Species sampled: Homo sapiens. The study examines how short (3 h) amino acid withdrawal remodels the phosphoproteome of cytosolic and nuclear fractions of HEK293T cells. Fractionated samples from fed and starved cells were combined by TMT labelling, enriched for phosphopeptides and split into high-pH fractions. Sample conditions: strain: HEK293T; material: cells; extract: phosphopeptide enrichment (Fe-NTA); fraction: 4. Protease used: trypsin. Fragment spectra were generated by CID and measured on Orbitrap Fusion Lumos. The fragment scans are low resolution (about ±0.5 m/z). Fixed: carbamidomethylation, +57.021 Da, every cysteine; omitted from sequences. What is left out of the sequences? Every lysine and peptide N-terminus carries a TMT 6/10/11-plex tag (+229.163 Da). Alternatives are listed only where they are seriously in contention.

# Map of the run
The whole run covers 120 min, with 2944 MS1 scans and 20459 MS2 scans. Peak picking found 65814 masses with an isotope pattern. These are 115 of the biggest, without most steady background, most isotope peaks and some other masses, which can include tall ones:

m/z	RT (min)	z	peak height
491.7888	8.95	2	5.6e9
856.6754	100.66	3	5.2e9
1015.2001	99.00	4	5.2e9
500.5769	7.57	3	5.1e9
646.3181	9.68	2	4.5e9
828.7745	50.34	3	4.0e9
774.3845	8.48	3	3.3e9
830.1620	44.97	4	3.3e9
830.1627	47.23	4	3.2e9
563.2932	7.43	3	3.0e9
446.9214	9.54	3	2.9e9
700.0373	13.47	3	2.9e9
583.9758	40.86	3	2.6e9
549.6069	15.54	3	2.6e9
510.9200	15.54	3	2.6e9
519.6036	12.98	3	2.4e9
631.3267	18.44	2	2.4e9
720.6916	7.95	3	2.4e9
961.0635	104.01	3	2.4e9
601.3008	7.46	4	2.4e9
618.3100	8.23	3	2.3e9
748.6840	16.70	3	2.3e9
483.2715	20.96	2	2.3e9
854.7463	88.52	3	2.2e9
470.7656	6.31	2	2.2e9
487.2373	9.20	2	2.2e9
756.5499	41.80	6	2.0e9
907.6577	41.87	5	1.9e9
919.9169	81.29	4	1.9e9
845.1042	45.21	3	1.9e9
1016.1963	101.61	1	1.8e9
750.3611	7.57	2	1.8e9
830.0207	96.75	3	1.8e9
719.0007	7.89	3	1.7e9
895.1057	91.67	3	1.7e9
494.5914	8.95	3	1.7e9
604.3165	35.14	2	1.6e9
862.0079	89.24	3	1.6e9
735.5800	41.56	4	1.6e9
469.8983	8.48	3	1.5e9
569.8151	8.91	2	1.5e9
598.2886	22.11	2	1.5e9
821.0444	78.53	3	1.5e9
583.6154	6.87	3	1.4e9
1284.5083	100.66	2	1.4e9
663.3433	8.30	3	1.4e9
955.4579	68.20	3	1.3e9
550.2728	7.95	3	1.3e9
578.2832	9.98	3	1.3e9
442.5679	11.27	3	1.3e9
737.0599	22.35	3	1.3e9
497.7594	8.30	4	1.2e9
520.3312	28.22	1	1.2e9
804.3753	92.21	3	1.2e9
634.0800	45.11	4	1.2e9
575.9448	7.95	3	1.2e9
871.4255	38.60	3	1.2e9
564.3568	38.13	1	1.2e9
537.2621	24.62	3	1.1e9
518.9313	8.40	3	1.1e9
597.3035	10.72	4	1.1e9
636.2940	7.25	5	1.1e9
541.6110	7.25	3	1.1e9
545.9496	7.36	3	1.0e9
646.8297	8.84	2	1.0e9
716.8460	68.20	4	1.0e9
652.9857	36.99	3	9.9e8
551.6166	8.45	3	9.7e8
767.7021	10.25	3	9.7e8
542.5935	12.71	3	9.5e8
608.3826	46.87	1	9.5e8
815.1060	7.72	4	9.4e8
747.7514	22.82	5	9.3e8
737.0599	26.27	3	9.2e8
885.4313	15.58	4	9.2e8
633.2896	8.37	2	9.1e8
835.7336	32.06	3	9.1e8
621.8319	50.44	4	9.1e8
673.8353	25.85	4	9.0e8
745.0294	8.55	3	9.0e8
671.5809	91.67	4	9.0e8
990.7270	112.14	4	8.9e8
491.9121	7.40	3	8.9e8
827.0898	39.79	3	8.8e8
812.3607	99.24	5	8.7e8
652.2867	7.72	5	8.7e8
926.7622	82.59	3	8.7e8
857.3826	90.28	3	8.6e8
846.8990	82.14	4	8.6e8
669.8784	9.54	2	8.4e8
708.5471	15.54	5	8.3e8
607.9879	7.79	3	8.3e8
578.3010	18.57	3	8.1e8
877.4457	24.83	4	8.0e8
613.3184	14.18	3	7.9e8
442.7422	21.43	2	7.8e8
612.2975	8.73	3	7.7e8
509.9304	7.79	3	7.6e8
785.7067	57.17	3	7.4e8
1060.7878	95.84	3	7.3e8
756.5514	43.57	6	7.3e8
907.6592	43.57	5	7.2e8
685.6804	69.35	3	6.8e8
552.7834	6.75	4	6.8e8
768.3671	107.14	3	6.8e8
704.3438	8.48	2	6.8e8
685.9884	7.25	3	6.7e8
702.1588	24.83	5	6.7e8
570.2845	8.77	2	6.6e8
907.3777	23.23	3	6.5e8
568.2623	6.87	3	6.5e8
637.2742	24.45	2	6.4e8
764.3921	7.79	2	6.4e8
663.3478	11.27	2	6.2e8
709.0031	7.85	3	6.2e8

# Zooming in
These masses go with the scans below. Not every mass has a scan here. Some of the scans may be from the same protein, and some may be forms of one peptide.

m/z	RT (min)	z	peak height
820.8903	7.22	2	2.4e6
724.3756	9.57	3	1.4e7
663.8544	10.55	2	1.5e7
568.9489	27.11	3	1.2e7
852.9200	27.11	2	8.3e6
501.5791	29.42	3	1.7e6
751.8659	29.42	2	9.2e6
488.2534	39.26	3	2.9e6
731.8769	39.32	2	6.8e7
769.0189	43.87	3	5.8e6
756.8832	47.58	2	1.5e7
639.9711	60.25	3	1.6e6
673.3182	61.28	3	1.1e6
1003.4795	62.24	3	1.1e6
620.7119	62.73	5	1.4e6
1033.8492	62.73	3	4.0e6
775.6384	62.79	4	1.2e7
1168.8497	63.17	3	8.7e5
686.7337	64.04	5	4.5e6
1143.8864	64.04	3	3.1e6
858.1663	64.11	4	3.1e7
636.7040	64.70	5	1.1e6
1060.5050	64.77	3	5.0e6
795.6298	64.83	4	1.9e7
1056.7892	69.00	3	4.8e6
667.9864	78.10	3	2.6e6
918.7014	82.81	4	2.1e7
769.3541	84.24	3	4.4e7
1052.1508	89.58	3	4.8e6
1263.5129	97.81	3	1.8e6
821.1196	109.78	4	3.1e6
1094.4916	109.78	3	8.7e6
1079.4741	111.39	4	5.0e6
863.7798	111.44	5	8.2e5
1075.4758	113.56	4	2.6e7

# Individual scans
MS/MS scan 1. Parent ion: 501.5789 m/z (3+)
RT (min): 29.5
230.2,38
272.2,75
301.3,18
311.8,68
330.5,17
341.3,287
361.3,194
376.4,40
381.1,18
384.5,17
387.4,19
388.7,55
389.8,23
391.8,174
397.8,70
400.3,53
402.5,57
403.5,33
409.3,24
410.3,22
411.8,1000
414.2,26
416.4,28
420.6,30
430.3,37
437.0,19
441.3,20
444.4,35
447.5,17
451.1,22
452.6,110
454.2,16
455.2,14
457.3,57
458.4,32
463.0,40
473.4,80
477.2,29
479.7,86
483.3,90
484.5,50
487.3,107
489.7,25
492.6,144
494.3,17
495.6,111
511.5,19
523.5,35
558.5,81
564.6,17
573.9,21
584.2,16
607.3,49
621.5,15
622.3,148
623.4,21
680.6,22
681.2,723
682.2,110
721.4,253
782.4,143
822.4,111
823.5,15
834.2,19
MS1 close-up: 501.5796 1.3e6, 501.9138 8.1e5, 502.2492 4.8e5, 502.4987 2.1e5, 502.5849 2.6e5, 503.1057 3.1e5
Annotation:
| m/z | ion |
|---|---|
| 272.2 | y2 |
| 681.2 | y5 |
| 341.3 | y5++ |
| 782.4 | y6 |
| 391.8 | y6++ |
| 622.3 | b3 |
| 721.4 | b4 |
| 361.3 | b4++ |
| 822.4 | b5 |
| 411.8 | b5++ |
| 495.6 | prec-H2O+++ |
| 623.4 | b3 13C |
| 682.2 | y5 13C |
| 823.5 | b5 13C |
Candidate peptides:
1) TYQVTPMT[+79.9663]PR: secure
From: Disks large-associated protein 5 (DLGAP5, Q15398)

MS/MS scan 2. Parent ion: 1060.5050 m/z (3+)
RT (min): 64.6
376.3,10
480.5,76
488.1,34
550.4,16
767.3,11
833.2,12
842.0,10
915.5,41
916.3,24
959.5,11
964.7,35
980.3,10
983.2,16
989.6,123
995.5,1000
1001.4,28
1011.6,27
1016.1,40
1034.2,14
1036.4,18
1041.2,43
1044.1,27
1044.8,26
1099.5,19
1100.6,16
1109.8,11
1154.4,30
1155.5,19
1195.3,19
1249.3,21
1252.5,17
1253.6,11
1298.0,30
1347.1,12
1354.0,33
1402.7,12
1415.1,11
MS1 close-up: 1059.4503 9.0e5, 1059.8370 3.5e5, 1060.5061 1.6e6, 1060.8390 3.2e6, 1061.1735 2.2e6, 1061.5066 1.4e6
Annotation:
| m/z | ion |
|---|---|
| 480.5 | y4++ |
| 964.7 | y13++ |
| 488.1 | b2 |
| 915.5 | y13-H3PO4++ |
| 1044.8 | y15-H3PO4++ |
| 1249.3 | y18-H3PO4++ |
| 1154.4 | b8-H3PO4 |
| 1354.0 | b20-H3PO4++ |
| 1155.5 | b8-H3PO4 13C |
Candidate peptides:
1) EEPLS[+79.9663]EEEPCTSTAIAS[+79.9663]PEKK: probable
From: Nucleolar protein 58 (NOP58, Q9Y2X3)

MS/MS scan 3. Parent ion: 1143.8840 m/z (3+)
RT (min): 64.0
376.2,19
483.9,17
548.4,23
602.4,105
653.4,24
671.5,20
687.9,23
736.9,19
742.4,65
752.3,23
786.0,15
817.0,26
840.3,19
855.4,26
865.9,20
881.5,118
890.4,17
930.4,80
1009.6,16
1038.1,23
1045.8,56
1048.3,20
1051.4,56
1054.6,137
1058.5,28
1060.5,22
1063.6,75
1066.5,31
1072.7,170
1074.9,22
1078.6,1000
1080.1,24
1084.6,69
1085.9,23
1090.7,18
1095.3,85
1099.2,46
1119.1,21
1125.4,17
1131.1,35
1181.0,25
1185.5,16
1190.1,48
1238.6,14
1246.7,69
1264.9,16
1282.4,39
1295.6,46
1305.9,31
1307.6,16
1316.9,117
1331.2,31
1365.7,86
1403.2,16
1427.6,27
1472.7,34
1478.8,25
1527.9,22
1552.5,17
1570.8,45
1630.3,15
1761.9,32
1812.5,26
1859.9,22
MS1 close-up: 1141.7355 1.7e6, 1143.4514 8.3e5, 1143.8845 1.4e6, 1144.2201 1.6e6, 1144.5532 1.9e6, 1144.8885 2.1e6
Annotation:
| m/z | ion |
|---|---|
| 376.2 | y1 |
| 602.4 | y3 |
| 1570.8 | y12 |
| 548.4 | b5++ |
| 1305.9 | b7 |
| 1331.2 | b19++ |
| 1527.9 | b22++ |
| 671.5 | y4-H3PO4 |
| 742.4 | y5-H3PO4 |
| 1119.1 | y18-H3PO4++ |
| 1078.6 | b5-NH3 |
| 687.9 | b8-H3PO4++ |
| 817.0 | b10-H3PO4++ |
| 1761.9 | b11-H3PO4 |
| 881.5 | b11-H3PO4++ |
| 1060.5 | b14-H3PO4++ |
| 1190.1 | b17-H3PO4++ |
| 1246.7 | b18-H3PO4++ |
| 1282.4 | b19-H3PO4++ |
| 1365.7 | b20-H3PO4++ |
| 1478.8 | b22-H3PO4++ |
Candidate peptides:
1) HIKEEPLS[+79.9663]EEEPCTSTAIAS[+79.9663]PEK: secure
From: Nucleolar protein 58 (NOP58, Q9Y2X3)

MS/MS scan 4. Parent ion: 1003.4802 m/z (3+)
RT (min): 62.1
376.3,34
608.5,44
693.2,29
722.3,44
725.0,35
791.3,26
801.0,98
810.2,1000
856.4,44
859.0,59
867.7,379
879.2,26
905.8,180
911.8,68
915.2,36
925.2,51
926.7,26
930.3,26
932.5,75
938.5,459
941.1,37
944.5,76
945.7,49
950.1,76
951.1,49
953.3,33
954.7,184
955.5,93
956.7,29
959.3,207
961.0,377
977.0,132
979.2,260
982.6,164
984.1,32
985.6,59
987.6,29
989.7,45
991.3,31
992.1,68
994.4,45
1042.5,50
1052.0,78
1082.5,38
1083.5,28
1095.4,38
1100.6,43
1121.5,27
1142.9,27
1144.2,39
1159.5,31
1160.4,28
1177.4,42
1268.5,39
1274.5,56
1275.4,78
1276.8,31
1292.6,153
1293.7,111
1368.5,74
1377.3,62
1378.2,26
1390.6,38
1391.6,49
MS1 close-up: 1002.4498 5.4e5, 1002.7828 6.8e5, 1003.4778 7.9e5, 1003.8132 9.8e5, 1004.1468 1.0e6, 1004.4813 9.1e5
Annotation:
| m/z | ion |
|---|---|
| 376.3 | y1 |
| 856.4 | y5 |
| 985.6 | y6 |
| 1082.5 | y7 |
| 1292.6 | y9 |
| 810.2 | y12++ |
| 867.7 | y13++ |
| 925.2 | y14++ |
| 1144.2 | y18++ |
| 722.3 | b4 |
| 1275.4 | b9 |
| 1390.6 | b10 |
| 791.3 | b5-H3PO4 |
| 915.2 | b15-H3PO4++ |
| 954.7 | b15-H2O++ |
| 801.0 | y12-H2O++ or y19+++ |
| 1083.5 | y7 13C |
| 1293.7 | y9 13C |
Candidate peptides:
1) SYQNS[+79.9663]PSSDDGIRPLPEYSTEK: outside chance
2) SYQNSPSS[+79.9663]DDGIRPLPEYSTEK: outside chance
3) SYQNSPS[+79.9663]SDDGIRPLPEYSTEK: outside chance
The doubt is over which residue is modified.
From: Mediator of RNA polymerase II transcription subunit 1 (MED1, Q15648)

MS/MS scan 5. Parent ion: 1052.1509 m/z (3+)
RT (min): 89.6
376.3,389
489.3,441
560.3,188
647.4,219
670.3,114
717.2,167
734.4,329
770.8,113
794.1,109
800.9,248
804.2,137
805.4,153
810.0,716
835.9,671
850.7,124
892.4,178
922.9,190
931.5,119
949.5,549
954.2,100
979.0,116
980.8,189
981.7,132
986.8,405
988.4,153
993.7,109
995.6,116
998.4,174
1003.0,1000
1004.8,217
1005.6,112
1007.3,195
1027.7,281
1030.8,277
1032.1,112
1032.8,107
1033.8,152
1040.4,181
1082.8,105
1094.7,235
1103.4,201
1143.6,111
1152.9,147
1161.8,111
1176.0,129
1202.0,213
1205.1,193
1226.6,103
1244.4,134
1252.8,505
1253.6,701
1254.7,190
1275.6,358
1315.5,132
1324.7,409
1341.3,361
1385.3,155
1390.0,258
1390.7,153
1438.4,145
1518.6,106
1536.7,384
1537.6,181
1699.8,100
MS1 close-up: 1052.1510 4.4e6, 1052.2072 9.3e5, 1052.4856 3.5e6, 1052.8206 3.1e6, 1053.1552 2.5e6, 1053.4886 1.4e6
Annotation:
| m/z | ion |
|---|---|
| 376.3 | y1 |
| 489.3 | y2 |
| 560.3 | y3 |
| 647.4 | y4 |
| 734.4 | y5 |
| 805.4 | y6 |
| 892.4 | y7 |
| 949.5 | y8 |
| 1161.8 | y10 |
| 810.0 | y15++ |
| 922.9 | y17++ |
| 1176.0 | y21++ |
| 717.2 | b5 |
| 1536.7 | b12 |
| 1103.4 | b19++ |
| 1390.0 | b26++ |
| 931.5 | y8-H2O |
| 1143.6 | y10-H2O |
| 800.9 | y15-H2O++ |
| 988.4 | b17-H2O++ |
| 1004.8 | b18-H3PO4++ |
| 1202.0 | b22-H2O++ |
| 1324.7 | b25-H2O++ |
| 1341.3 | b26-H3PO4++ |
| 1537.6 | b12 13C |
Candidate peptides:
1) SDDGLSTAS[+79.9663]S[+79.9663]PEPGTSDLVGSASSALK: outside chance
2) SDDGLST[+79.9663]ASS[+79.9663]PEPGTSDLVGSASSALK: outside chance
3) SDDGLS[+79.9663]TASS[+79.9663]PEPGTSDLVGSASSALK: outside chance
The doubt is over which residue is modified.
From: BCL11 transcription factor A (BCL11A, Q9H165)

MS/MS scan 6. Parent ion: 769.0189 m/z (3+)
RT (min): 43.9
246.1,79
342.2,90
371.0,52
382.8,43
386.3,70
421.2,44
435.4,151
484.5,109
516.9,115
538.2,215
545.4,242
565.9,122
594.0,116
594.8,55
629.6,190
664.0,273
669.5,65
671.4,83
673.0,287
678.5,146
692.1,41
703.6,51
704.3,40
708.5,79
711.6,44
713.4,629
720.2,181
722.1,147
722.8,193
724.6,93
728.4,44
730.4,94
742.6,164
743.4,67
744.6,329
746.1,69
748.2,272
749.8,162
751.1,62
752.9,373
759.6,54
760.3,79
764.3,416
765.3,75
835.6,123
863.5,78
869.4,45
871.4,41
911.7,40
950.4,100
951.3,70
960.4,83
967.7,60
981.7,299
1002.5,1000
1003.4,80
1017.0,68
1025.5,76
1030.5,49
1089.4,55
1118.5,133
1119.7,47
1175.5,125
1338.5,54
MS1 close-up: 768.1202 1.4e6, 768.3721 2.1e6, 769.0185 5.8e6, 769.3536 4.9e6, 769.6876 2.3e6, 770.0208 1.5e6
Annotation:
| m/z | ion |
|---|---|
| 246.1 | y2 |
| 538.2 | y4 |
| 764.3 | y6 |
| 863.5 | y7 |
| 950.4 | y8 |
| 1118.5 | y10 |
| 1175.5 | y11 |
| 960.4 | y17++ |
| 386.3 | b1 |
| 484.5 | b6++ |
| 565.9 | b7++ |
| 678.5 | b10++ |
| 722.1 | b11++ |
| 1030.5 | b16++ |
| 342.2 | b4-H3PO4++ |
| 371.0 | b5-H3PO4++ |
| 869.4 | b6-H3PO4 |
| 435.4 | b6-H3PO4++ |
| 516.9 | b7-H3PO4++ |
| 1089.4 | b8-H3PO4 |
| 545.4 | b8-H3PO4++ |
| 629.6 | b10-H3PO4++ |
| 673.0 | b11-H3PO4++ |
| 722.8 | b12-H3PO4++ |
| 835.6 | b14-H3PO4++ |
| 981.7 | b16-H3PO4++ |
| 1017.0 | b17-H3PO4++ |
| 594.0 | b9-H3PO4++ or b8++ |
| 765.3 | y6 13C |
| 951.3 | y8 13C |
| 1119.7 | y10 13C |
Candidate peptides:
1) RPMS[+79.9663]GEYGPASVPEYEAR: secure
From: Soluble lamin-associated protein of 75 kDa (FAM169A, Q9Y6X4)

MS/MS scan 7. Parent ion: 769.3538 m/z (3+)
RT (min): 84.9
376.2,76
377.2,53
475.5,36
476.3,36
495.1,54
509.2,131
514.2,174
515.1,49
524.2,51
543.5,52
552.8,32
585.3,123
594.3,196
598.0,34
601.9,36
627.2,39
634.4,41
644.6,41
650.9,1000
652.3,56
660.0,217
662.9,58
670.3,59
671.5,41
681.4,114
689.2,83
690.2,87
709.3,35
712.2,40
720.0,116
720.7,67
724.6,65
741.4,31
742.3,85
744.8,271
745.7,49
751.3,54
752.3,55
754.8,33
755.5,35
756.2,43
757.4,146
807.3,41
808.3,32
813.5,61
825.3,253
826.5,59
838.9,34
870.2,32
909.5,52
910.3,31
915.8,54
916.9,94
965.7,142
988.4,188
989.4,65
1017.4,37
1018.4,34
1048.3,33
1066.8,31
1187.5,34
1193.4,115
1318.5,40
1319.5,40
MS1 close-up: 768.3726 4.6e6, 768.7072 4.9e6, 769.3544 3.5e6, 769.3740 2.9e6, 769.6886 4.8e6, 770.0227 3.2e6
Annotation:
| m/z | ion |
|---|---|
| 514.2 | y4 |
| 681.4 | y5 |
| 825.3 | y7 |
| 988.4 | y8 |
| 601.9 | y10++ |
| 627.2 | b4 |
| 755.5 | b5 |
| 870.2 | b6 |
| 509.2 | b7++ |
| 1318.5 | b10 |
| 660.0 | b10++ |
| 741.4 | b11++ |
| 813.5 | b13++ |
| 670.3 | y6-H3PO4 |
| 751.3 | y6-NH3 |
| 807.3 | y7-H2O |
| 594.3 | b9-H2O++ |
| 650.9 | b10-H2O++ |
| 515.1 | y4 13C |
| 989.4 | y8 13C |
| 1319.5 | b10 13C |
Candidate peptides:
1) DNPAQDFSTLYGSS[+79.9663]PLER: secure
From: Mediator of RNA polymerase II transcription subunit 1 (MED1, Q15648)

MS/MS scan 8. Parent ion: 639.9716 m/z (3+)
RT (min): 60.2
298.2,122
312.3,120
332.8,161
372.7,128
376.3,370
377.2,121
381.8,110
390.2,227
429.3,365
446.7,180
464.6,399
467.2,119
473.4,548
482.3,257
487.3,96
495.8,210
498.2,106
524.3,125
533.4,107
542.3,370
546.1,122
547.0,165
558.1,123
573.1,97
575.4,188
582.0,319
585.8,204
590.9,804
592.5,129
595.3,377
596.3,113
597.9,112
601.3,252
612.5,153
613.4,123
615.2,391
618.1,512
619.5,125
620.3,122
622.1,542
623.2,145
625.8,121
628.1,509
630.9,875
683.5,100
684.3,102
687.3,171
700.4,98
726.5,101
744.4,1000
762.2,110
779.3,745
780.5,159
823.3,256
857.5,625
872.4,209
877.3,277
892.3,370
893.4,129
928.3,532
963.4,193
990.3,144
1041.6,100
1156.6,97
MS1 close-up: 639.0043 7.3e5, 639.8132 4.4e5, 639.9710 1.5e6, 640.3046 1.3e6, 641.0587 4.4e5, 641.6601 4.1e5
Annotation:
| m/z | ion |
|---|---|
| 312.3 | y2 |
| 498.2 | y3 |
| 595.3 | y4 |
| 762.2 | y5 |
| 381.8 | y5++ |
| 877.3 | y6 |
| 990.3 | y7 |
| 495.8 | y7++ |
| 487.3 | b2 |
| 687.3 | b4 |
| 744.4 | b5 |
| 857.5 | b6 |
| 464.6 | b7++ |
| 1041.6 | b8 |
| 1156.6 | b9 |
| 872.4 | b13++ |
| 332.8 | y5-H3PO4++ |
| 779.3 | y6-H3PO4 |
| 446.7 | y7-H3PO4++ |
| 482.3 | y8-H3PO4++ |
| 298.2 | y4++ or y7-H3PO4+++ |
| 596.3 | y4 13C |
Candidate peptides:
1) QEAEGLALDS[+79.9663]PWHR: secure
From: Zinc finger protein 444 (ZNF444, Q8N0Y2)

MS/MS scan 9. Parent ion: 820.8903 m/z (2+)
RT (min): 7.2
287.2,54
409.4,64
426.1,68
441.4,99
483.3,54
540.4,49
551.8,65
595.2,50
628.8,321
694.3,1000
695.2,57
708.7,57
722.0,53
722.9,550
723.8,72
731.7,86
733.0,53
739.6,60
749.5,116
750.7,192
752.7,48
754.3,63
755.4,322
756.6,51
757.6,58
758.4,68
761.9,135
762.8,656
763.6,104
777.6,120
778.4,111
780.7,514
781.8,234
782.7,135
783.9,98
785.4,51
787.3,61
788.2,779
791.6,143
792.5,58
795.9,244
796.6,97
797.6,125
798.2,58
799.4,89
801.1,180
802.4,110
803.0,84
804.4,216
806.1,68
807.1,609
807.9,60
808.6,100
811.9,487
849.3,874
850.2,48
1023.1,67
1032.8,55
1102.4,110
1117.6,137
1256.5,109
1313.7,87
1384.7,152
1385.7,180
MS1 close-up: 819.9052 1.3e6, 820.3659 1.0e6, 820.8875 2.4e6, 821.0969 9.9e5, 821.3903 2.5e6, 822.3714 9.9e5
Annotation:
| m/z | ion |
|---|---|
| 426.1 | y4 |
| 483.3 | y5 |
| 540.4 | y6 |
| 694.3 | y8 |
| 287.2 | b1 |
| 441.4 | b3 |
| 595.2 | b5 |
| 1102.4 | y13-H3PO4 |
| 551.8 | y13-H3PO4++ |
| 1256.5 | y15-H3PO4 |
| 628.8 | y15-H3PO4++ |
| 849.3 | b8-H3PO4 |
| 1117.6 | b12-H3PO4 |
| 811.9 | prec-H2O++ |
| 850.2 | b8-H3PO4 13C |
Candidate peptides:
1) GPGPGQGS[+79.9663]PGGGPGPR: secure
From: Probable tRNA (uracil-O(2)-)-methyltransferase (TRMT44, Q8IYL2)

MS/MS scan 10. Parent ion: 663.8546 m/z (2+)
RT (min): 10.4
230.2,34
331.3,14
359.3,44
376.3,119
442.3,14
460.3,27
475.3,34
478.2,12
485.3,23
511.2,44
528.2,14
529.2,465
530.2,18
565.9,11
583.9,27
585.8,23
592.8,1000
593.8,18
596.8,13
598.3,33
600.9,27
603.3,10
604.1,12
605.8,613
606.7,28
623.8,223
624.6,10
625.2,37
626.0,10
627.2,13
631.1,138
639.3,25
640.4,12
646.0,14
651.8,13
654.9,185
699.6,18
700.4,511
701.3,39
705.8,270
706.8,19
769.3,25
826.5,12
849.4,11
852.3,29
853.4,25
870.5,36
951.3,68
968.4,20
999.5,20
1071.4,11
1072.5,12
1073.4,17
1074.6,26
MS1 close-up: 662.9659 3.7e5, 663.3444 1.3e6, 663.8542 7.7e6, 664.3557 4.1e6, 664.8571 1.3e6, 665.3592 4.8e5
Annotation:
| m/z | ion |
|---|---|
| 376.3 | y1 |
| 475.3 | y2 |
| 700.4 | y4 |
| 460.3 | b2 |
| 852.3 | b5 |
| 951.3 | b6 |
| 769.3 | y5-H3PO4 |
| 870.5 | y6-H3PO4 |
| 529.2 | b3-H3PO4 |
| 853.4 | b6-H3PO4 |
| 654.9 | prec-H2O++ |
| 530.2 | b3-H3PO4 13C |
| 701.3 | y4 13C |
Candidate peptides:
1) ETS[+79.9663]PQVK: secure
From: RNA exonuclease 4 (REXO4, Q9GZR2)

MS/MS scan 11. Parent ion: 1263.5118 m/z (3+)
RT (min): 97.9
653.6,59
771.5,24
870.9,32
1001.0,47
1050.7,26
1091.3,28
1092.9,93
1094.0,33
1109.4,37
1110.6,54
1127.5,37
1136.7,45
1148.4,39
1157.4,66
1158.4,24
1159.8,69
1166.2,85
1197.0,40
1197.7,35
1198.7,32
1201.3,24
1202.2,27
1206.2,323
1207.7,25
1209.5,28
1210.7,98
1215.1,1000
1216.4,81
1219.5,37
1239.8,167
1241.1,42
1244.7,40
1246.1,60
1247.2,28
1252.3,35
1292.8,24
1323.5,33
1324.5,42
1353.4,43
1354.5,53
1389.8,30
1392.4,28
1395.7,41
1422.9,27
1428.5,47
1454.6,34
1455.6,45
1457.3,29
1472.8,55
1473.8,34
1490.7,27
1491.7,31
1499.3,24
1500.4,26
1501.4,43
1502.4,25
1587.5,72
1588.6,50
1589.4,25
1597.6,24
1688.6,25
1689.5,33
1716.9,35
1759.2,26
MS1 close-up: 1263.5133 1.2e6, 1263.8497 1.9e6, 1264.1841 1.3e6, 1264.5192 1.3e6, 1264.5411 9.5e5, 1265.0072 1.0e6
Annotation:
| m/z | ion |
|---|---|
| 1091.3 | y9 |
| 1206.2 | y10 |
| 1353.4 | y11 |
| 1500.4 | y12 |
| 1587.5 | y13 |
| 1688.6 | y14 |
| 1109.4 | b9 |
| 1210.7 | b10 |
| 1323.5 | b11 |
| 1454.6 | b12 |
| 1490.7 | b25++ |
| 1241.1 | y22-H3PO4++ |
| 1092.9 | b19-H2O++ or b19-NH3++ |
| 1588.6 | y13 13C |
Candidate peptides:
1) EPGGYDSSSTLMSSELETTSFFDS[+79.9663]DEDDSTSR: outside chance
2) EPGGYDSSSTLMSSELETTSFFDSDEDDS[+79.9663]TSR: outside chance
3) EPGGYDSSSTLMSSELETTSFFDSDEDDSTS[+79.9663]R: outside chance
4) EPGGYDSSSTLMSSELETTSFFDSDEDDST[+79.9663]SR: outside chance
The doubt is over which residue is modified.
From: Segment polarity protein dishevelled homolog DVL-3 (DVL3, Q92997)

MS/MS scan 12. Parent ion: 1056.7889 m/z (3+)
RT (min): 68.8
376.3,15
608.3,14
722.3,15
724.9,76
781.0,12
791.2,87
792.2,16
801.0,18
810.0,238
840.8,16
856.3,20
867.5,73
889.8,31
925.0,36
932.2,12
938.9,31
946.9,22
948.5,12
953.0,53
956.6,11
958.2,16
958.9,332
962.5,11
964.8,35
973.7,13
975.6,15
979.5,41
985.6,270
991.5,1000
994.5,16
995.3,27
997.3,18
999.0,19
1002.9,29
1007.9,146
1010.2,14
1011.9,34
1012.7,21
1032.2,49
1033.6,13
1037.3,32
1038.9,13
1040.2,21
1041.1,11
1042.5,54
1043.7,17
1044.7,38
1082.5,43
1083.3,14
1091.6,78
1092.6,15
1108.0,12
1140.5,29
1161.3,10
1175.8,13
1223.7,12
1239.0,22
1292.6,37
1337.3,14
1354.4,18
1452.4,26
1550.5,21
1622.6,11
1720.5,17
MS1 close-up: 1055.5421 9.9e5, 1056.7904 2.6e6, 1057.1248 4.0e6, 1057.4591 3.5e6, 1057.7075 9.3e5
Annotation:
| m/z | ion |
|---|---|
| 985.6 | y6 |
| 1082.5 | y7 |
| 1292.6 | y9 |
| 724.9 | y10++ |
| 810.0 | y12++ |
| 867.5 | y13++ |
| 925.0 | y14++ |
| 1140.5 | y17++ |
| 1550.5 | b10 |
| 1239.0 | b18++ |
| 1091.6 | y17-H3PO4++ |
| 791.2 | b5-H3PO4 |
| 1452.4 | b10-H3PO4 |
| 1622.6 | b12-H3PO4 |
| 889.8 | b13-H3PO4++ |
| 995.3 | b15-H3PO4++ |
| 792.2 | b5-H3PO4 13C |
Candidate peptides:
1) SYQNS[+79.9663]PS[+79.9663]S[+79.9663]DDGIRPLPEYSTEK: probable
From: Mediator of RNA polymerase II transcription subunit 1 (MED1, Q15648)

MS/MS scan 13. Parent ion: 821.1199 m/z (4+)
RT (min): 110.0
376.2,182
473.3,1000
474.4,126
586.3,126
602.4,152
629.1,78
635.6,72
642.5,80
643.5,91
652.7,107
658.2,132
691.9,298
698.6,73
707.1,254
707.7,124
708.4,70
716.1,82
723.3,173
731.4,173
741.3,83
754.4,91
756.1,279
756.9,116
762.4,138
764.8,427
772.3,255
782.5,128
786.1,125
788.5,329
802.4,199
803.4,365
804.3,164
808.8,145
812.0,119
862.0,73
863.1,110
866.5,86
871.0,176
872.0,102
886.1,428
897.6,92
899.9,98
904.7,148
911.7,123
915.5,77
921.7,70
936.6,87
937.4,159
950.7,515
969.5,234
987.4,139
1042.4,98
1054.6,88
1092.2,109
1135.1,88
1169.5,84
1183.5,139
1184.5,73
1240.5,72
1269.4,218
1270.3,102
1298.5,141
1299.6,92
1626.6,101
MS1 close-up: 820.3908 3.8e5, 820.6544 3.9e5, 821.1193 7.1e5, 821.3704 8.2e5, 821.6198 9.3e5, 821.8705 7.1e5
Annotation:
| m/z | ion |
|---|---|
| 376.2 | y1 |
| 473.3 | y2 |
| 602.4 | y3 |
| 731.4 | y4 |
| 802.4 | y5 |
| 915.5 | y6 |
| 886.1 | y14++ |
| 950.7 | y15++ |
| 987.4 | b6 |
| 1269.4 | b8 |
| 635.6 | b8++ |
| 1626.6 | b11 |
| 911.7 | b13++ |
| 1240.5 | b19++ |
| 897.6 | y6-H2O |
| 764.8 | b11-H3PO4++ |
| 863.1 | b13-H3PO4++ |
| 1042.4 | b17-H3PO4++ |
| 1135.1 | b18-H3PO4++ |
| 474.4 | y2 13C |
| 1270.3 | b8 13C |
Candidate peptides:
1) VNFS[+79.9663]DDS[+79.9663]DLEDPVSAEAWLAEEPK: secure
From: Separin (ESPL1, Q14674)

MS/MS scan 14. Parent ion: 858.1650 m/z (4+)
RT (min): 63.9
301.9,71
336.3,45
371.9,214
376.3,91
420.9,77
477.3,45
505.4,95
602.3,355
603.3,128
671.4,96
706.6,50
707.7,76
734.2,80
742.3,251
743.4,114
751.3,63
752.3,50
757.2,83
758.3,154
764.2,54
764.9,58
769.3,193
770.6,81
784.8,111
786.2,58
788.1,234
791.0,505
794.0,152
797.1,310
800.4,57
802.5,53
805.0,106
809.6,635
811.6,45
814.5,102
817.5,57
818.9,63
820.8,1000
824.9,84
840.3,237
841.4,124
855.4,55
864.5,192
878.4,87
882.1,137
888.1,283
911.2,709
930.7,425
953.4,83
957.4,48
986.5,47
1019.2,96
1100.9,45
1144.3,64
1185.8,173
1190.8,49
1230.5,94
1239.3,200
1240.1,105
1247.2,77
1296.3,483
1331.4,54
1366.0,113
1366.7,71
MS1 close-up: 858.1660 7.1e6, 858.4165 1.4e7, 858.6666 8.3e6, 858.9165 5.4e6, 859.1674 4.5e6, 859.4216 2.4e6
Annotation:
| m/z | ion |
|---|---|
| 376.3 | y1 |
| 505.4 | y2 |
| 602.3 | y3 |
| 301.9 | y3++ |
| 769.3 | y4 |
| 840.3 | y5 |
| 420.9 | y5++ |
| 953.4 | y6 |
| 477.3 | y6++ |
| 930.7 | b11++ |
| 1239.3 | b17++ |
| 1331.4 | b19++ |
| 1019.2 | b22+++ |
| 671.4 | y4-H3PO4 |
| 751.3 | y4-H2O |
| 336.3 | y4-H3PO4++ |
| 742.3 | y5-H3PO4 |
| 371.9 | y5-H3PO4++ |
| 855.4 | y6-H3PO4 |
| 794.0 | b17-H3PO4+++ |
| 1366.0 | b20-H3PO4++ |
| 911.2 | b20-H3PO4+++ |
| 809.6 | a3 |
| 603.3 | y3 13C |
| 743.4 | y5-H3PO4 13C |
| 841.4 | y5 13C |
Candidate peptides:
1) HIKEEPLS[+79.9663]EEEPCTSTAIAS[+79.9663]PEK: uncertain
2) HIKEEPLSEEEPCTS[+79.9663]TAIAS[+79.9663]PEK: outside chance
3) HIKEEPLSEEEPCT[+79.9663]STAIAS[+79.9663]PEK: outside chance
4) HIKEEPLSEEEPCTST[+79.9663]AIAS[+79.9663]PEK: outside chance
The doubt is over which residue is modified.
From: Nucleolar protein 58 (NOP58, Q9Y2X3)

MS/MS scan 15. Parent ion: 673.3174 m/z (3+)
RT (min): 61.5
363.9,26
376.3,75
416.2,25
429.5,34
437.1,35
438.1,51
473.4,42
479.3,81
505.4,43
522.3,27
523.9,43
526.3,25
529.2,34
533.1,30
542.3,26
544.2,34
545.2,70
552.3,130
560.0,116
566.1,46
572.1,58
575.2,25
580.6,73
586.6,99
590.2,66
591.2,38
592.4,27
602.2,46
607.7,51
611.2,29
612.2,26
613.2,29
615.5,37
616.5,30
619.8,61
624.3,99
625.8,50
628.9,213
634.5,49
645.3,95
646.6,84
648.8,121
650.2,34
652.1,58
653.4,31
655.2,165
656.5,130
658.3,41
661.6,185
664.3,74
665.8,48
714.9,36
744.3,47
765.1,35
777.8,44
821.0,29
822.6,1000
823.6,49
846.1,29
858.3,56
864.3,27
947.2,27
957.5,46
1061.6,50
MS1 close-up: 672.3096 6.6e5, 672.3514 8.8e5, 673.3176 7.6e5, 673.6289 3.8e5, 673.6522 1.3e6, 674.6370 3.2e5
Annotation:
| m/z | ion |
|---|---|
| 437.1 | y3 |
| 566.1 | y4 |
| 947.2 | y7 |
| 544.2 | b4 |
| 744.3 | b6 |
| 957.5 | b8 |
| 479.3 | b8++ |
| 586.6 | b10++ |
| 628.9 | y10-H2O++ |
| 645.3 | y11-H3PO4++ |
| 526.3 | b4-H2O |
| 661.6 | b11-H2O++ |
Candidate peptides:
1) GASVSINVNTS[+79.9663]LEDM[+15.9949]R: probable
2) GASVSINVNT[+79.9663]SLEDM[+15.9949]R: outside chance
The doubt is over which residue is modified.
From: Solute carrier family 26 member 6 (SLC26A6, Q9BXS9)

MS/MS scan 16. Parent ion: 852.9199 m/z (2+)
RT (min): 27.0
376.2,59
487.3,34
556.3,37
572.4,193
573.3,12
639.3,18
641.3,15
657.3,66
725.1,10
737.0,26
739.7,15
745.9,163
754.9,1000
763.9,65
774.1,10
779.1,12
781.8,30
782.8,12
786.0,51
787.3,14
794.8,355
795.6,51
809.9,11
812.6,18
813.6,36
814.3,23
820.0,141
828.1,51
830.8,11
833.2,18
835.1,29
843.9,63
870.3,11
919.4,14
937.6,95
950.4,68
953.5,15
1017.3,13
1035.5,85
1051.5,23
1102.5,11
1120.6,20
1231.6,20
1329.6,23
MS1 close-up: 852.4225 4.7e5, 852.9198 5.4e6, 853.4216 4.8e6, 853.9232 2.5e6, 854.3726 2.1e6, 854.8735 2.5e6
Annotation:
| m/z | ion |
|---|---|
| 376.2 | y1 |
| 572.4 | y3 |
| 950.4 | y6 |
| 1051.5 | y7 |
| 487.3 | b3 |
| 1329.6 | b10 |
| 641.3 | y4-H3PO4 |
| 953.5 | y7-H3PO4 |
| 556.3 | b4-H3PO4 |
| 657.3 | b5-H3PO4 |
| 1035.5 | b8-H3PO4 |
| 1231.6 | b10-H3PO4 |
| 843.9 | prec-H2O++ |
| 573.3 | y3 13C |
Candidate peptides:
1) GSIS[+79.9663]TPNS[+79.9663]PVK: probable
From: Tetratricopeptide repeat protein 28 (TTC28, Q96AY4)

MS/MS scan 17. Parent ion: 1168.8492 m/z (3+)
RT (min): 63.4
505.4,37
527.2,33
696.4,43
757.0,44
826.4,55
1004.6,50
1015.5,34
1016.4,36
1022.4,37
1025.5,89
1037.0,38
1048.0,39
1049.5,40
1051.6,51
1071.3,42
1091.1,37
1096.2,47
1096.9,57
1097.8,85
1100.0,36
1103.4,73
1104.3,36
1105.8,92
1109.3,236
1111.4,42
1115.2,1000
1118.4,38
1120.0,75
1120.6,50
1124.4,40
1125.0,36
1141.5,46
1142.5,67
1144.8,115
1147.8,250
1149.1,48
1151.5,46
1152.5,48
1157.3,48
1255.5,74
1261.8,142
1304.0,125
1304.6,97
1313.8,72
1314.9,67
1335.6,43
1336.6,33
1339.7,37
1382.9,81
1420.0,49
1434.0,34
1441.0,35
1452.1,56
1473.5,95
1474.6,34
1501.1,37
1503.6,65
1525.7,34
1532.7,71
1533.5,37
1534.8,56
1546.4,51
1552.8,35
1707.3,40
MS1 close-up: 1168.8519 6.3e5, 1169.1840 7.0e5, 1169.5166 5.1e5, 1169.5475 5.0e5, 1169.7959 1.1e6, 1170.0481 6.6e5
Annotation: no ion series assigned
Candidate peptides: not identified

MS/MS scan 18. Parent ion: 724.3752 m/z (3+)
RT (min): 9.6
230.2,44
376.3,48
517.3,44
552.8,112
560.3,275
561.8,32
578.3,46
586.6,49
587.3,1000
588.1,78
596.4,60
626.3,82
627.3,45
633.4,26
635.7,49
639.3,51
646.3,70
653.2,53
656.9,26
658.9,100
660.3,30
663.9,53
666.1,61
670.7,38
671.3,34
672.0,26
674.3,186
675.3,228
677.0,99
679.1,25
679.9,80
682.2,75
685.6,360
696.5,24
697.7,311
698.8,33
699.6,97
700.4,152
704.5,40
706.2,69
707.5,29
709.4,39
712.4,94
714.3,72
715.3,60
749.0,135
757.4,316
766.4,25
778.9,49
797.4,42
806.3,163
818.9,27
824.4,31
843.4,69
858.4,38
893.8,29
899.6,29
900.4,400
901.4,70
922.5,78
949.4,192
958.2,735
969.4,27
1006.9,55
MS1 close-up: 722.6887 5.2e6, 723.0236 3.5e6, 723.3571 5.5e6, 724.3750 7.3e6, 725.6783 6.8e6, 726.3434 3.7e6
Annotation:
| m/z | ion |
|---|---|
| 376.3 | y1 |
| 560.3 | y3 |
| 674.3 | y4 |
| 900.4 | y6 |
| 517.3 | b3 |
| 646.3 | b4 |
| 714.3 | y9-H3PO4++ |
| 778.9 | y10-H3PO4++ |
| 843.4 | y11-H3PO4++ |
| 587.3 | b7-H3PO4++ |
| 635.7 | b8-H3PO4++ |
| 700.4 | b9-H3PO4++ |
| 757.4 | b10-H3PO4++ |
| 806.3 | b10++ or b11-H3PO4++ |
| 901.4 | y6 13C |
Candidate peptides:
1) GTEET[+79.9663]KSPENPSK: probable

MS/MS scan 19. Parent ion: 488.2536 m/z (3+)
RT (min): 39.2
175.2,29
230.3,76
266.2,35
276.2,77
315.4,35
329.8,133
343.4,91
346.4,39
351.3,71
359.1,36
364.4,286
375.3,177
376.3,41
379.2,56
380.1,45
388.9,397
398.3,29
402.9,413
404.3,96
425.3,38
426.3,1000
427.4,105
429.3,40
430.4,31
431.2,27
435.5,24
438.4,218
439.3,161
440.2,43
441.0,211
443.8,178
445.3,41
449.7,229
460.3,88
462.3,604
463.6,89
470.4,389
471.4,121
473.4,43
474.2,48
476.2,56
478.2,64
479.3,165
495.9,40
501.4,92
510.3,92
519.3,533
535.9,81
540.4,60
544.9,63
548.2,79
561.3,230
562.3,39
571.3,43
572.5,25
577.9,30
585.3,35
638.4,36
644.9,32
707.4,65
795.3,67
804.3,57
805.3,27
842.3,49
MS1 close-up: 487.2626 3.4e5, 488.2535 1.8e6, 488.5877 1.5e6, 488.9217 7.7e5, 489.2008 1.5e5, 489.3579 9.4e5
Annotation:
| m/z | ion |
|---|---|
| 175.2 | y1 |
| 276.2 | y2 |
| 375.3 | y3 |
| 462.3 | y4 |
| 561.3 | y5 |
| 329.8 | y6++ |
| 519.3 | y9++ |
| 426.3 | b2 |
| 638.4 | b4 |
| 501.4 | b7++ |
| 364.4 | y7-H3PO4++ |
| 404.3 | y7-H2O++ |
| 510.3 | y9-H2O++ |
| 707.4 | b5-H3PO4 |
| 402.9 | b6-H3PO4++ |
| 495.9 | b8-H3PO4++ |
| 535.9 | b8-H2O++ |
| 398.3 | a2 |
| 470.4 | y9-H3PO4++ or y8++ |
| 376.3 | y3 13C |
| 427.4 | b2 13C |
| 562.3 | y5 13C |
Candidate peptides:
1) PVPDS[+79.9663]PVSVTR: secure
From: Solute carrier family 26 member 6 (SLC26A6, Q9BXS9)

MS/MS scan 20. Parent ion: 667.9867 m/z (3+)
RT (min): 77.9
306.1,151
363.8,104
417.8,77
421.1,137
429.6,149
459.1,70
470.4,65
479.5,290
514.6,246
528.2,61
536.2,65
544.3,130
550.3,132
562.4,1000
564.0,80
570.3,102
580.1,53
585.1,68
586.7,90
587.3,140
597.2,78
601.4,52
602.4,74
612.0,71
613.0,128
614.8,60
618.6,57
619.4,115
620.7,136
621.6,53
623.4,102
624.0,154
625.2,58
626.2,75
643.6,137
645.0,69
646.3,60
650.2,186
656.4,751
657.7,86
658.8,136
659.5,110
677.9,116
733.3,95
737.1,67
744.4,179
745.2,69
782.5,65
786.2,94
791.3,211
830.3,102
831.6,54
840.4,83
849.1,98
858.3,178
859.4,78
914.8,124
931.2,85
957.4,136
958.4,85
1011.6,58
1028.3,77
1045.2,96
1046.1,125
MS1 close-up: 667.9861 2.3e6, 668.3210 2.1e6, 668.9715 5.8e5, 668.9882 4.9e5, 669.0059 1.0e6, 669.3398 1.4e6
Relative to scan 15, the neutral mass is about 15.99 Da lighter. Shared peaks include scan 15's b4, b6, b8 and b8++. Moved by the same mass: scan 15's y3 to 421.1, y4 to 550.3, y7 to 931.2.
Annotation:
| m/z | ion |
|---|---|
| 306.1 | y2 |
| 421.1 | y3 |
| 550.3 | y4 |
| 830.3 | y6 |
| 931.2 | y7 |
| 858.3 | y15++ |
| 544.3 | b4 |
| 744.4 | b6 |
| 957.4 | b8 |
| 479.5 | b8++ |
| 536.2 | b9++ |
| 587.3 | b10++ |
| 791.3 | b13++ |
| 849.1 | b14++ |
| 646.3 | y5-NH3 |
| 1028.3 | y8-NH3 |
| 470.4 | b8-H2O++ |
| 782.5 | b13-H2O++ |
| 677.9 | b12-H3PO4++ or y11-NH3++ |
| 745.2 | b6 13C |
| 958.4 | b8 13C |
Candidate peptides:
1) GASVSINVNTS[+79.9663]LEDMR: probable
2) GASVSINVNT[+79.9663]SLEDMR: outside chance
The doubt is over which residue is modified.
From: Solute carrier family 26 member 6 (SLC26A6, Q9BXS9)

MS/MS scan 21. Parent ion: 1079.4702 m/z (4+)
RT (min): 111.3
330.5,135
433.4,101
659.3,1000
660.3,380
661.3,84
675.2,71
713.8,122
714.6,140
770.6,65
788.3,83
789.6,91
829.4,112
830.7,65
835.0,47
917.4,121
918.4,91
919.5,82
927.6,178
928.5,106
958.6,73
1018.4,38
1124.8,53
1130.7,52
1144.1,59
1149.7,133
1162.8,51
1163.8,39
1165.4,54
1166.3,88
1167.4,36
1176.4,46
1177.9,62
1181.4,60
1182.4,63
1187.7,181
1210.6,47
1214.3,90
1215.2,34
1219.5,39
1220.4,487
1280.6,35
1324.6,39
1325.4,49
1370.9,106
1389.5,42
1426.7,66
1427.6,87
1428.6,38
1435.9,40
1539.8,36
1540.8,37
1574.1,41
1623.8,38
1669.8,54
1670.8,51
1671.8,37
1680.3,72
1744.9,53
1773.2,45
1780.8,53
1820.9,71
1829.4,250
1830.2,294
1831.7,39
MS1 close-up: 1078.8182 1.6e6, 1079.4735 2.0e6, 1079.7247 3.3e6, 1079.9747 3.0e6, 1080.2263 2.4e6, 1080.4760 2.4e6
Annotation:
| m/z | ion |
|---|---|
| 433.4 | y2 |
| 659.3 | y4 |
| 330.5 | y4++ |
| 829.4 | y6 |
| 958.6 | y7 |
| 675.2 | b5 |
| 788.3 | b6 |
| 917.4 | b7 |
| 1018.4 | b8 |
| 1426.7 | b11 |
| 713.8 | b11++ |
| 1539.8 | b12 |
| 927.6 | b15++ |
| 1182.4 | y19-H3PO4++ |
| 660.3 | y4 13C |
| 918.4 | b7 13C |
Candidate peptides:
1) SSGDVLETFNFLENADDS[+79.9663]DEDEENDM[+15.9949]IEGIPEGK: probable
From: Striatin-3 (STRN3, Q13033)

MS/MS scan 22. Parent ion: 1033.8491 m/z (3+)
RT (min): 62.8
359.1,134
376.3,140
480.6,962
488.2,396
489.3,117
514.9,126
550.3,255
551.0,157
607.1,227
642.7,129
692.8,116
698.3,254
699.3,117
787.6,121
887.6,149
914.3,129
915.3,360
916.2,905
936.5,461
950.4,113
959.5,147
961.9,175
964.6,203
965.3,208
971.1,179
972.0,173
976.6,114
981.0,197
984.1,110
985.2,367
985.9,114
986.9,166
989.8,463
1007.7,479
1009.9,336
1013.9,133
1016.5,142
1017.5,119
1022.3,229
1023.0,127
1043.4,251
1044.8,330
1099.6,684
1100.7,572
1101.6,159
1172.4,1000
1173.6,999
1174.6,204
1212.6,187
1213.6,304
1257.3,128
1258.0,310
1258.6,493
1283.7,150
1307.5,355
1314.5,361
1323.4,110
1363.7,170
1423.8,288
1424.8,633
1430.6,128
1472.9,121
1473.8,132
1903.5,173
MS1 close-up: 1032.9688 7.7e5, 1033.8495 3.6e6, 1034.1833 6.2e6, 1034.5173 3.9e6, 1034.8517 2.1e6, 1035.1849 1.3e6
Against scan 2, this peptide measures about 79.97 Da lighter. The peaks in common include scan 2's b2, y4++ and y13++.
Annotation:
| m/z | ion |
|---|---|
| 376.3 | y1 |
| 959.5 | y4 |
| 480.6 | y4++ |
| 916.2 | y12++ |
| 964.6 | y13++ |
| 1258.0 | y18++ |
| 359.1 | b1 |
| 488.2 | b2 |
| 698.3 | b4 |
| 914.3 | b6 |
| 1043.4 | b7 |
| 1172.4 | b8 |
| 514.9 | y5-H3PO4++ |
| 1099.6 | y6-H3PO4 |
| 550.3 | y6-H3PO4++ |
| 1212.6 | y7-H3PO4 |
| 607.1 | y7-H3PO4++ |
| 1283.7 | y8-H3PO4 |
| 1363.7 | y8-H2O |
| 692.8 | y9-H3PO4++ |
| 1022.3 | b17-H3PO4++ |
| 489.3 | b2 13C |
| 699.3 | b4 13C |
| 1100.7 | y6-H3PO4 13C |
Candidate peptides:
1) EEPLSEEEPCTSTAIAS[+79.9663]PEKK: probable
From: Nucleolar protein 58 (NOP58, Q9Y2X3)

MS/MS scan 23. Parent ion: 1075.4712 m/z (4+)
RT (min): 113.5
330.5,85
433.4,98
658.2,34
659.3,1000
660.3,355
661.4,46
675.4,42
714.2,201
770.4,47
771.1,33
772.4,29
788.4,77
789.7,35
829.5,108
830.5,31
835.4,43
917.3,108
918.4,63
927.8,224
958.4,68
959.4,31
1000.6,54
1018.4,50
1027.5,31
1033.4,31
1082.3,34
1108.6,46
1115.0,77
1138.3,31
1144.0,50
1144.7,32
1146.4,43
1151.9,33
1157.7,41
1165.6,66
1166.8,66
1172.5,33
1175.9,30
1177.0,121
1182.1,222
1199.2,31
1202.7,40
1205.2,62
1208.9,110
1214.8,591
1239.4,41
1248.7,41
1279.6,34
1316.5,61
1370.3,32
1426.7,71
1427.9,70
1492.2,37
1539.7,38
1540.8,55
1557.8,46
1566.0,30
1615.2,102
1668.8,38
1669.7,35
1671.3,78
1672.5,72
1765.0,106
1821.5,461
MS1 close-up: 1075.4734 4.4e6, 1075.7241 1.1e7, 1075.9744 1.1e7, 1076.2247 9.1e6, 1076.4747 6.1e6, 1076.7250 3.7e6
Compared with scan 21, this peptide measures about 16.00 Da lighter. Shared peaks include scan 21's b11++, b12, b15++, y2, y4, y4++, y6 and y7.
Annotation:
| m/z | ion |
|---|---|
| 433.4 | y2 |
| 659.3 | y4 |
| 330.5 | y4++ |
| 772.4 | y5 |
| 829.5 | y6 |
| 958.4 | y7 |
| 1202.7 | y9 |
| 1108.6 | y17++ |
| 675.4 | b5 |
| 788.4 | b6 |
| 917.3 | b7 |
| 1018.4 | b8 |
| 1165.6 | b9 |
| 1279.6 | b10 |
| 1426.7 | b11 |
| 714.2 | b11++ |
| 1539.7 | b12 |
| 1668.8 | b13 |
| 927.8 | b15++ |
| 1370.3 | b22++ |
| 1671.3 | b27++ |
| 1199.2 | b20-H3PO4++ |
| 660.3 | y4 13C |
| 830.5 | y6 13C |
| 918.4 | b7 13C |
| 959.4 | y7 13C |
| 1669.7 | b13 13C |
Candidate peptides:
1) SSGDVLETFNFLENADDS[+79.9663]DEDEENDMIEGIPEGK: probable
From: Striatin-3 (STRN3, Q13033)

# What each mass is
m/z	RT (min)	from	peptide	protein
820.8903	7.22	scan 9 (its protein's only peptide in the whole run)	GPGPGQGS[+79.9663]PGGGPGPR	TRMT44 (rests on one peptide)
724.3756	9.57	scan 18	GTEET[+79.9663]KSPENPSK	-
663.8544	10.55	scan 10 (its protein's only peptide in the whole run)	ETS[+79.9663]PQVK	REXO4 (rests on one peptide)
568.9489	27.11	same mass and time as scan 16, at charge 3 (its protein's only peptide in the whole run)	GSIS[+79.9663]TPNS[+79.9663]PVK	TTC28 (rests on one peptide)
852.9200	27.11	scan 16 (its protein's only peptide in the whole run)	GSIS[+79.9663]TPNS[+79.9663]PVK	TTC28 (rests on one peptide)
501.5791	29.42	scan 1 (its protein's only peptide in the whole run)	TYQVTPMT[+79.9663]PR	DLGAP5 (rests on one peptide)
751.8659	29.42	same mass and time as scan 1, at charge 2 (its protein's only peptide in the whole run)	TYQVTPMT[+79.9663]PR	DLGAP5 (rests on one peptide)
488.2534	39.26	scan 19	PVPDS[+79.9663]PVSVTR	SLC26A6
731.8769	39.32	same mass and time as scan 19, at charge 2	PVPDS[+79.9663]PVSVTR	SLC26A6
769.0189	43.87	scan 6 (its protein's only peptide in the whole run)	RPMS[+79.9663]GEYGPASVPEYEAR	FAM169A (rests on one peptide)
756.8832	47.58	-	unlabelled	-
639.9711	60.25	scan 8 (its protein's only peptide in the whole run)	QEAEGLALDS[+79.9663]PWHR	ZNF444 (rests on one peptide)
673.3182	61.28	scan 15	GASVSINVNTS[+79.9663]LEDM[+15.9949]R (site uncertain)	SLC26A6
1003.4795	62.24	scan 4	SYQNS[+79.9663]PSSDDGIRPLPEYSTEK (site uncertain)	MED1
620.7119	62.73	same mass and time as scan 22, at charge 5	EEPLSEEEPCTSTAIAS[+79.9663]PEKK	NOP58
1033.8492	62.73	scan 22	EEPLSEEEPCTSTAIAS[+79.9663]PEKK	NOP58
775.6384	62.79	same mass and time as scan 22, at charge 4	EEPLSEEEPCTSTAIAS[+79.9663]PEKK	NOP58
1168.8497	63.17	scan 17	unlabelled	-
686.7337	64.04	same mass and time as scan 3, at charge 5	HIKEEPLS[+79.9663]EEEPCTSTAIAS[+79.9663]PEK	NOP58
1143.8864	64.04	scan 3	HIKEEPLS[+79.9663]EEEPCTSTAIAS[+79.9663]PEK	NOP58
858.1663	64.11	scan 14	HIKEEPLS[+79.9663]EEEPCTSTAIAS[+79.9663]PEK (site uncertain)	NOP58
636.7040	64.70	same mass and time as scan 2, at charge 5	EEPLS[+79.9663]EEEPCTSTAIAS[+79.9663]PEKK	NOP58
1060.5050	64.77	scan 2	EEPLS[+79.9663]EEEPCTSTAIAS[+79.9663]PEKK	NOP58
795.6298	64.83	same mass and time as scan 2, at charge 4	EEPLS[+79.9663]EEEPCTSTAIAS[+79.9663]PEKK	NOP58
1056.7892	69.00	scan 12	SYQNS[+79.9663]PS[+79.9663]S[+79.9663]DDGIRPLPEYSTEK	MED1
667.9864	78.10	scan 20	GASVSINVNTS[+79.9663]LEDMR (site uncertain)	SLC26A6
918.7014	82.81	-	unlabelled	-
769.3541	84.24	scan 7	DNPAQDFSTLYGSS[+79.9663]PLER	MED1
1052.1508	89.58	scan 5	SDDGLSTAS[+79.9663]S[+79.9663]PEPGTSDLVGSASSALK (site uncertain)	BCL11A
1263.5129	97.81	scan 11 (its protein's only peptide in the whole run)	EPGGYDSSSTLMSSELETTSFFDS[+79.9663]DEDDSTSR (site uncertain)	DVL3 (rests on one peptide)
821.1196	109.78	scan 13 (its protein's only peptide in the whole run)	VNFS[+79.9663]DDS[+79.9663]DLEDPVSAEAWLAEEPK	ESPL1 (rests on one peptide)
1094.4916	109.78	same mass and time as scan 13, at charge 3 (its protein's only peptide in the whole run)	VNFS[+79.9663]DDS[+79.9663]DLEDPVSAEAWLAEEPK	ESPL1 (rests on one peptide)
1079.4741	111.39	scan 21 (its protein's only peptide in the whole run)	SSGDVLETFNFLENADDS[+79.9663]DEDEENDM[+15.9949]IEGIPEGK	STRN3 (rests on one peptide)
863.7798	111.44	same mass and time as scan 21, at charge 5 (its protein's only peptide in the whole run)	SSGDVLETFNFLENADDS[+79.9663]DEDEENDM[+15.9949]IEGIPEGK	STRN3 (rests on one peptide)
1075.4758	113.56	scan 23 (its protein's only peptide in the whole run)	SSGDVLETFNFLENADDS[+79.9663]DEDEENDMIEGIPEGK	STRN3 (rests on one peptide)

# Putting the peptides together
- Scans 2, 3, 14 and 22: 2 peptides of Nucleolar protein 58 (NOP58, Q9Y2X3). These scans cover residues 495-518 of its 529 residues.
- Scans 4, 7 and 12: 2 peptides of Mediator of RNA polymerase II transcription subunit 1 (MED1, Q15648). These scans cover residues 651-668 and 1475-1496 of its 1581 residues.
- Scans 15, 19 and 20: 2 peptides of Solute carrier family 26 member 6 (SLC26A6, Q9BXS9). These scans cover residues 606-621 and 748-758 of its 759 residues.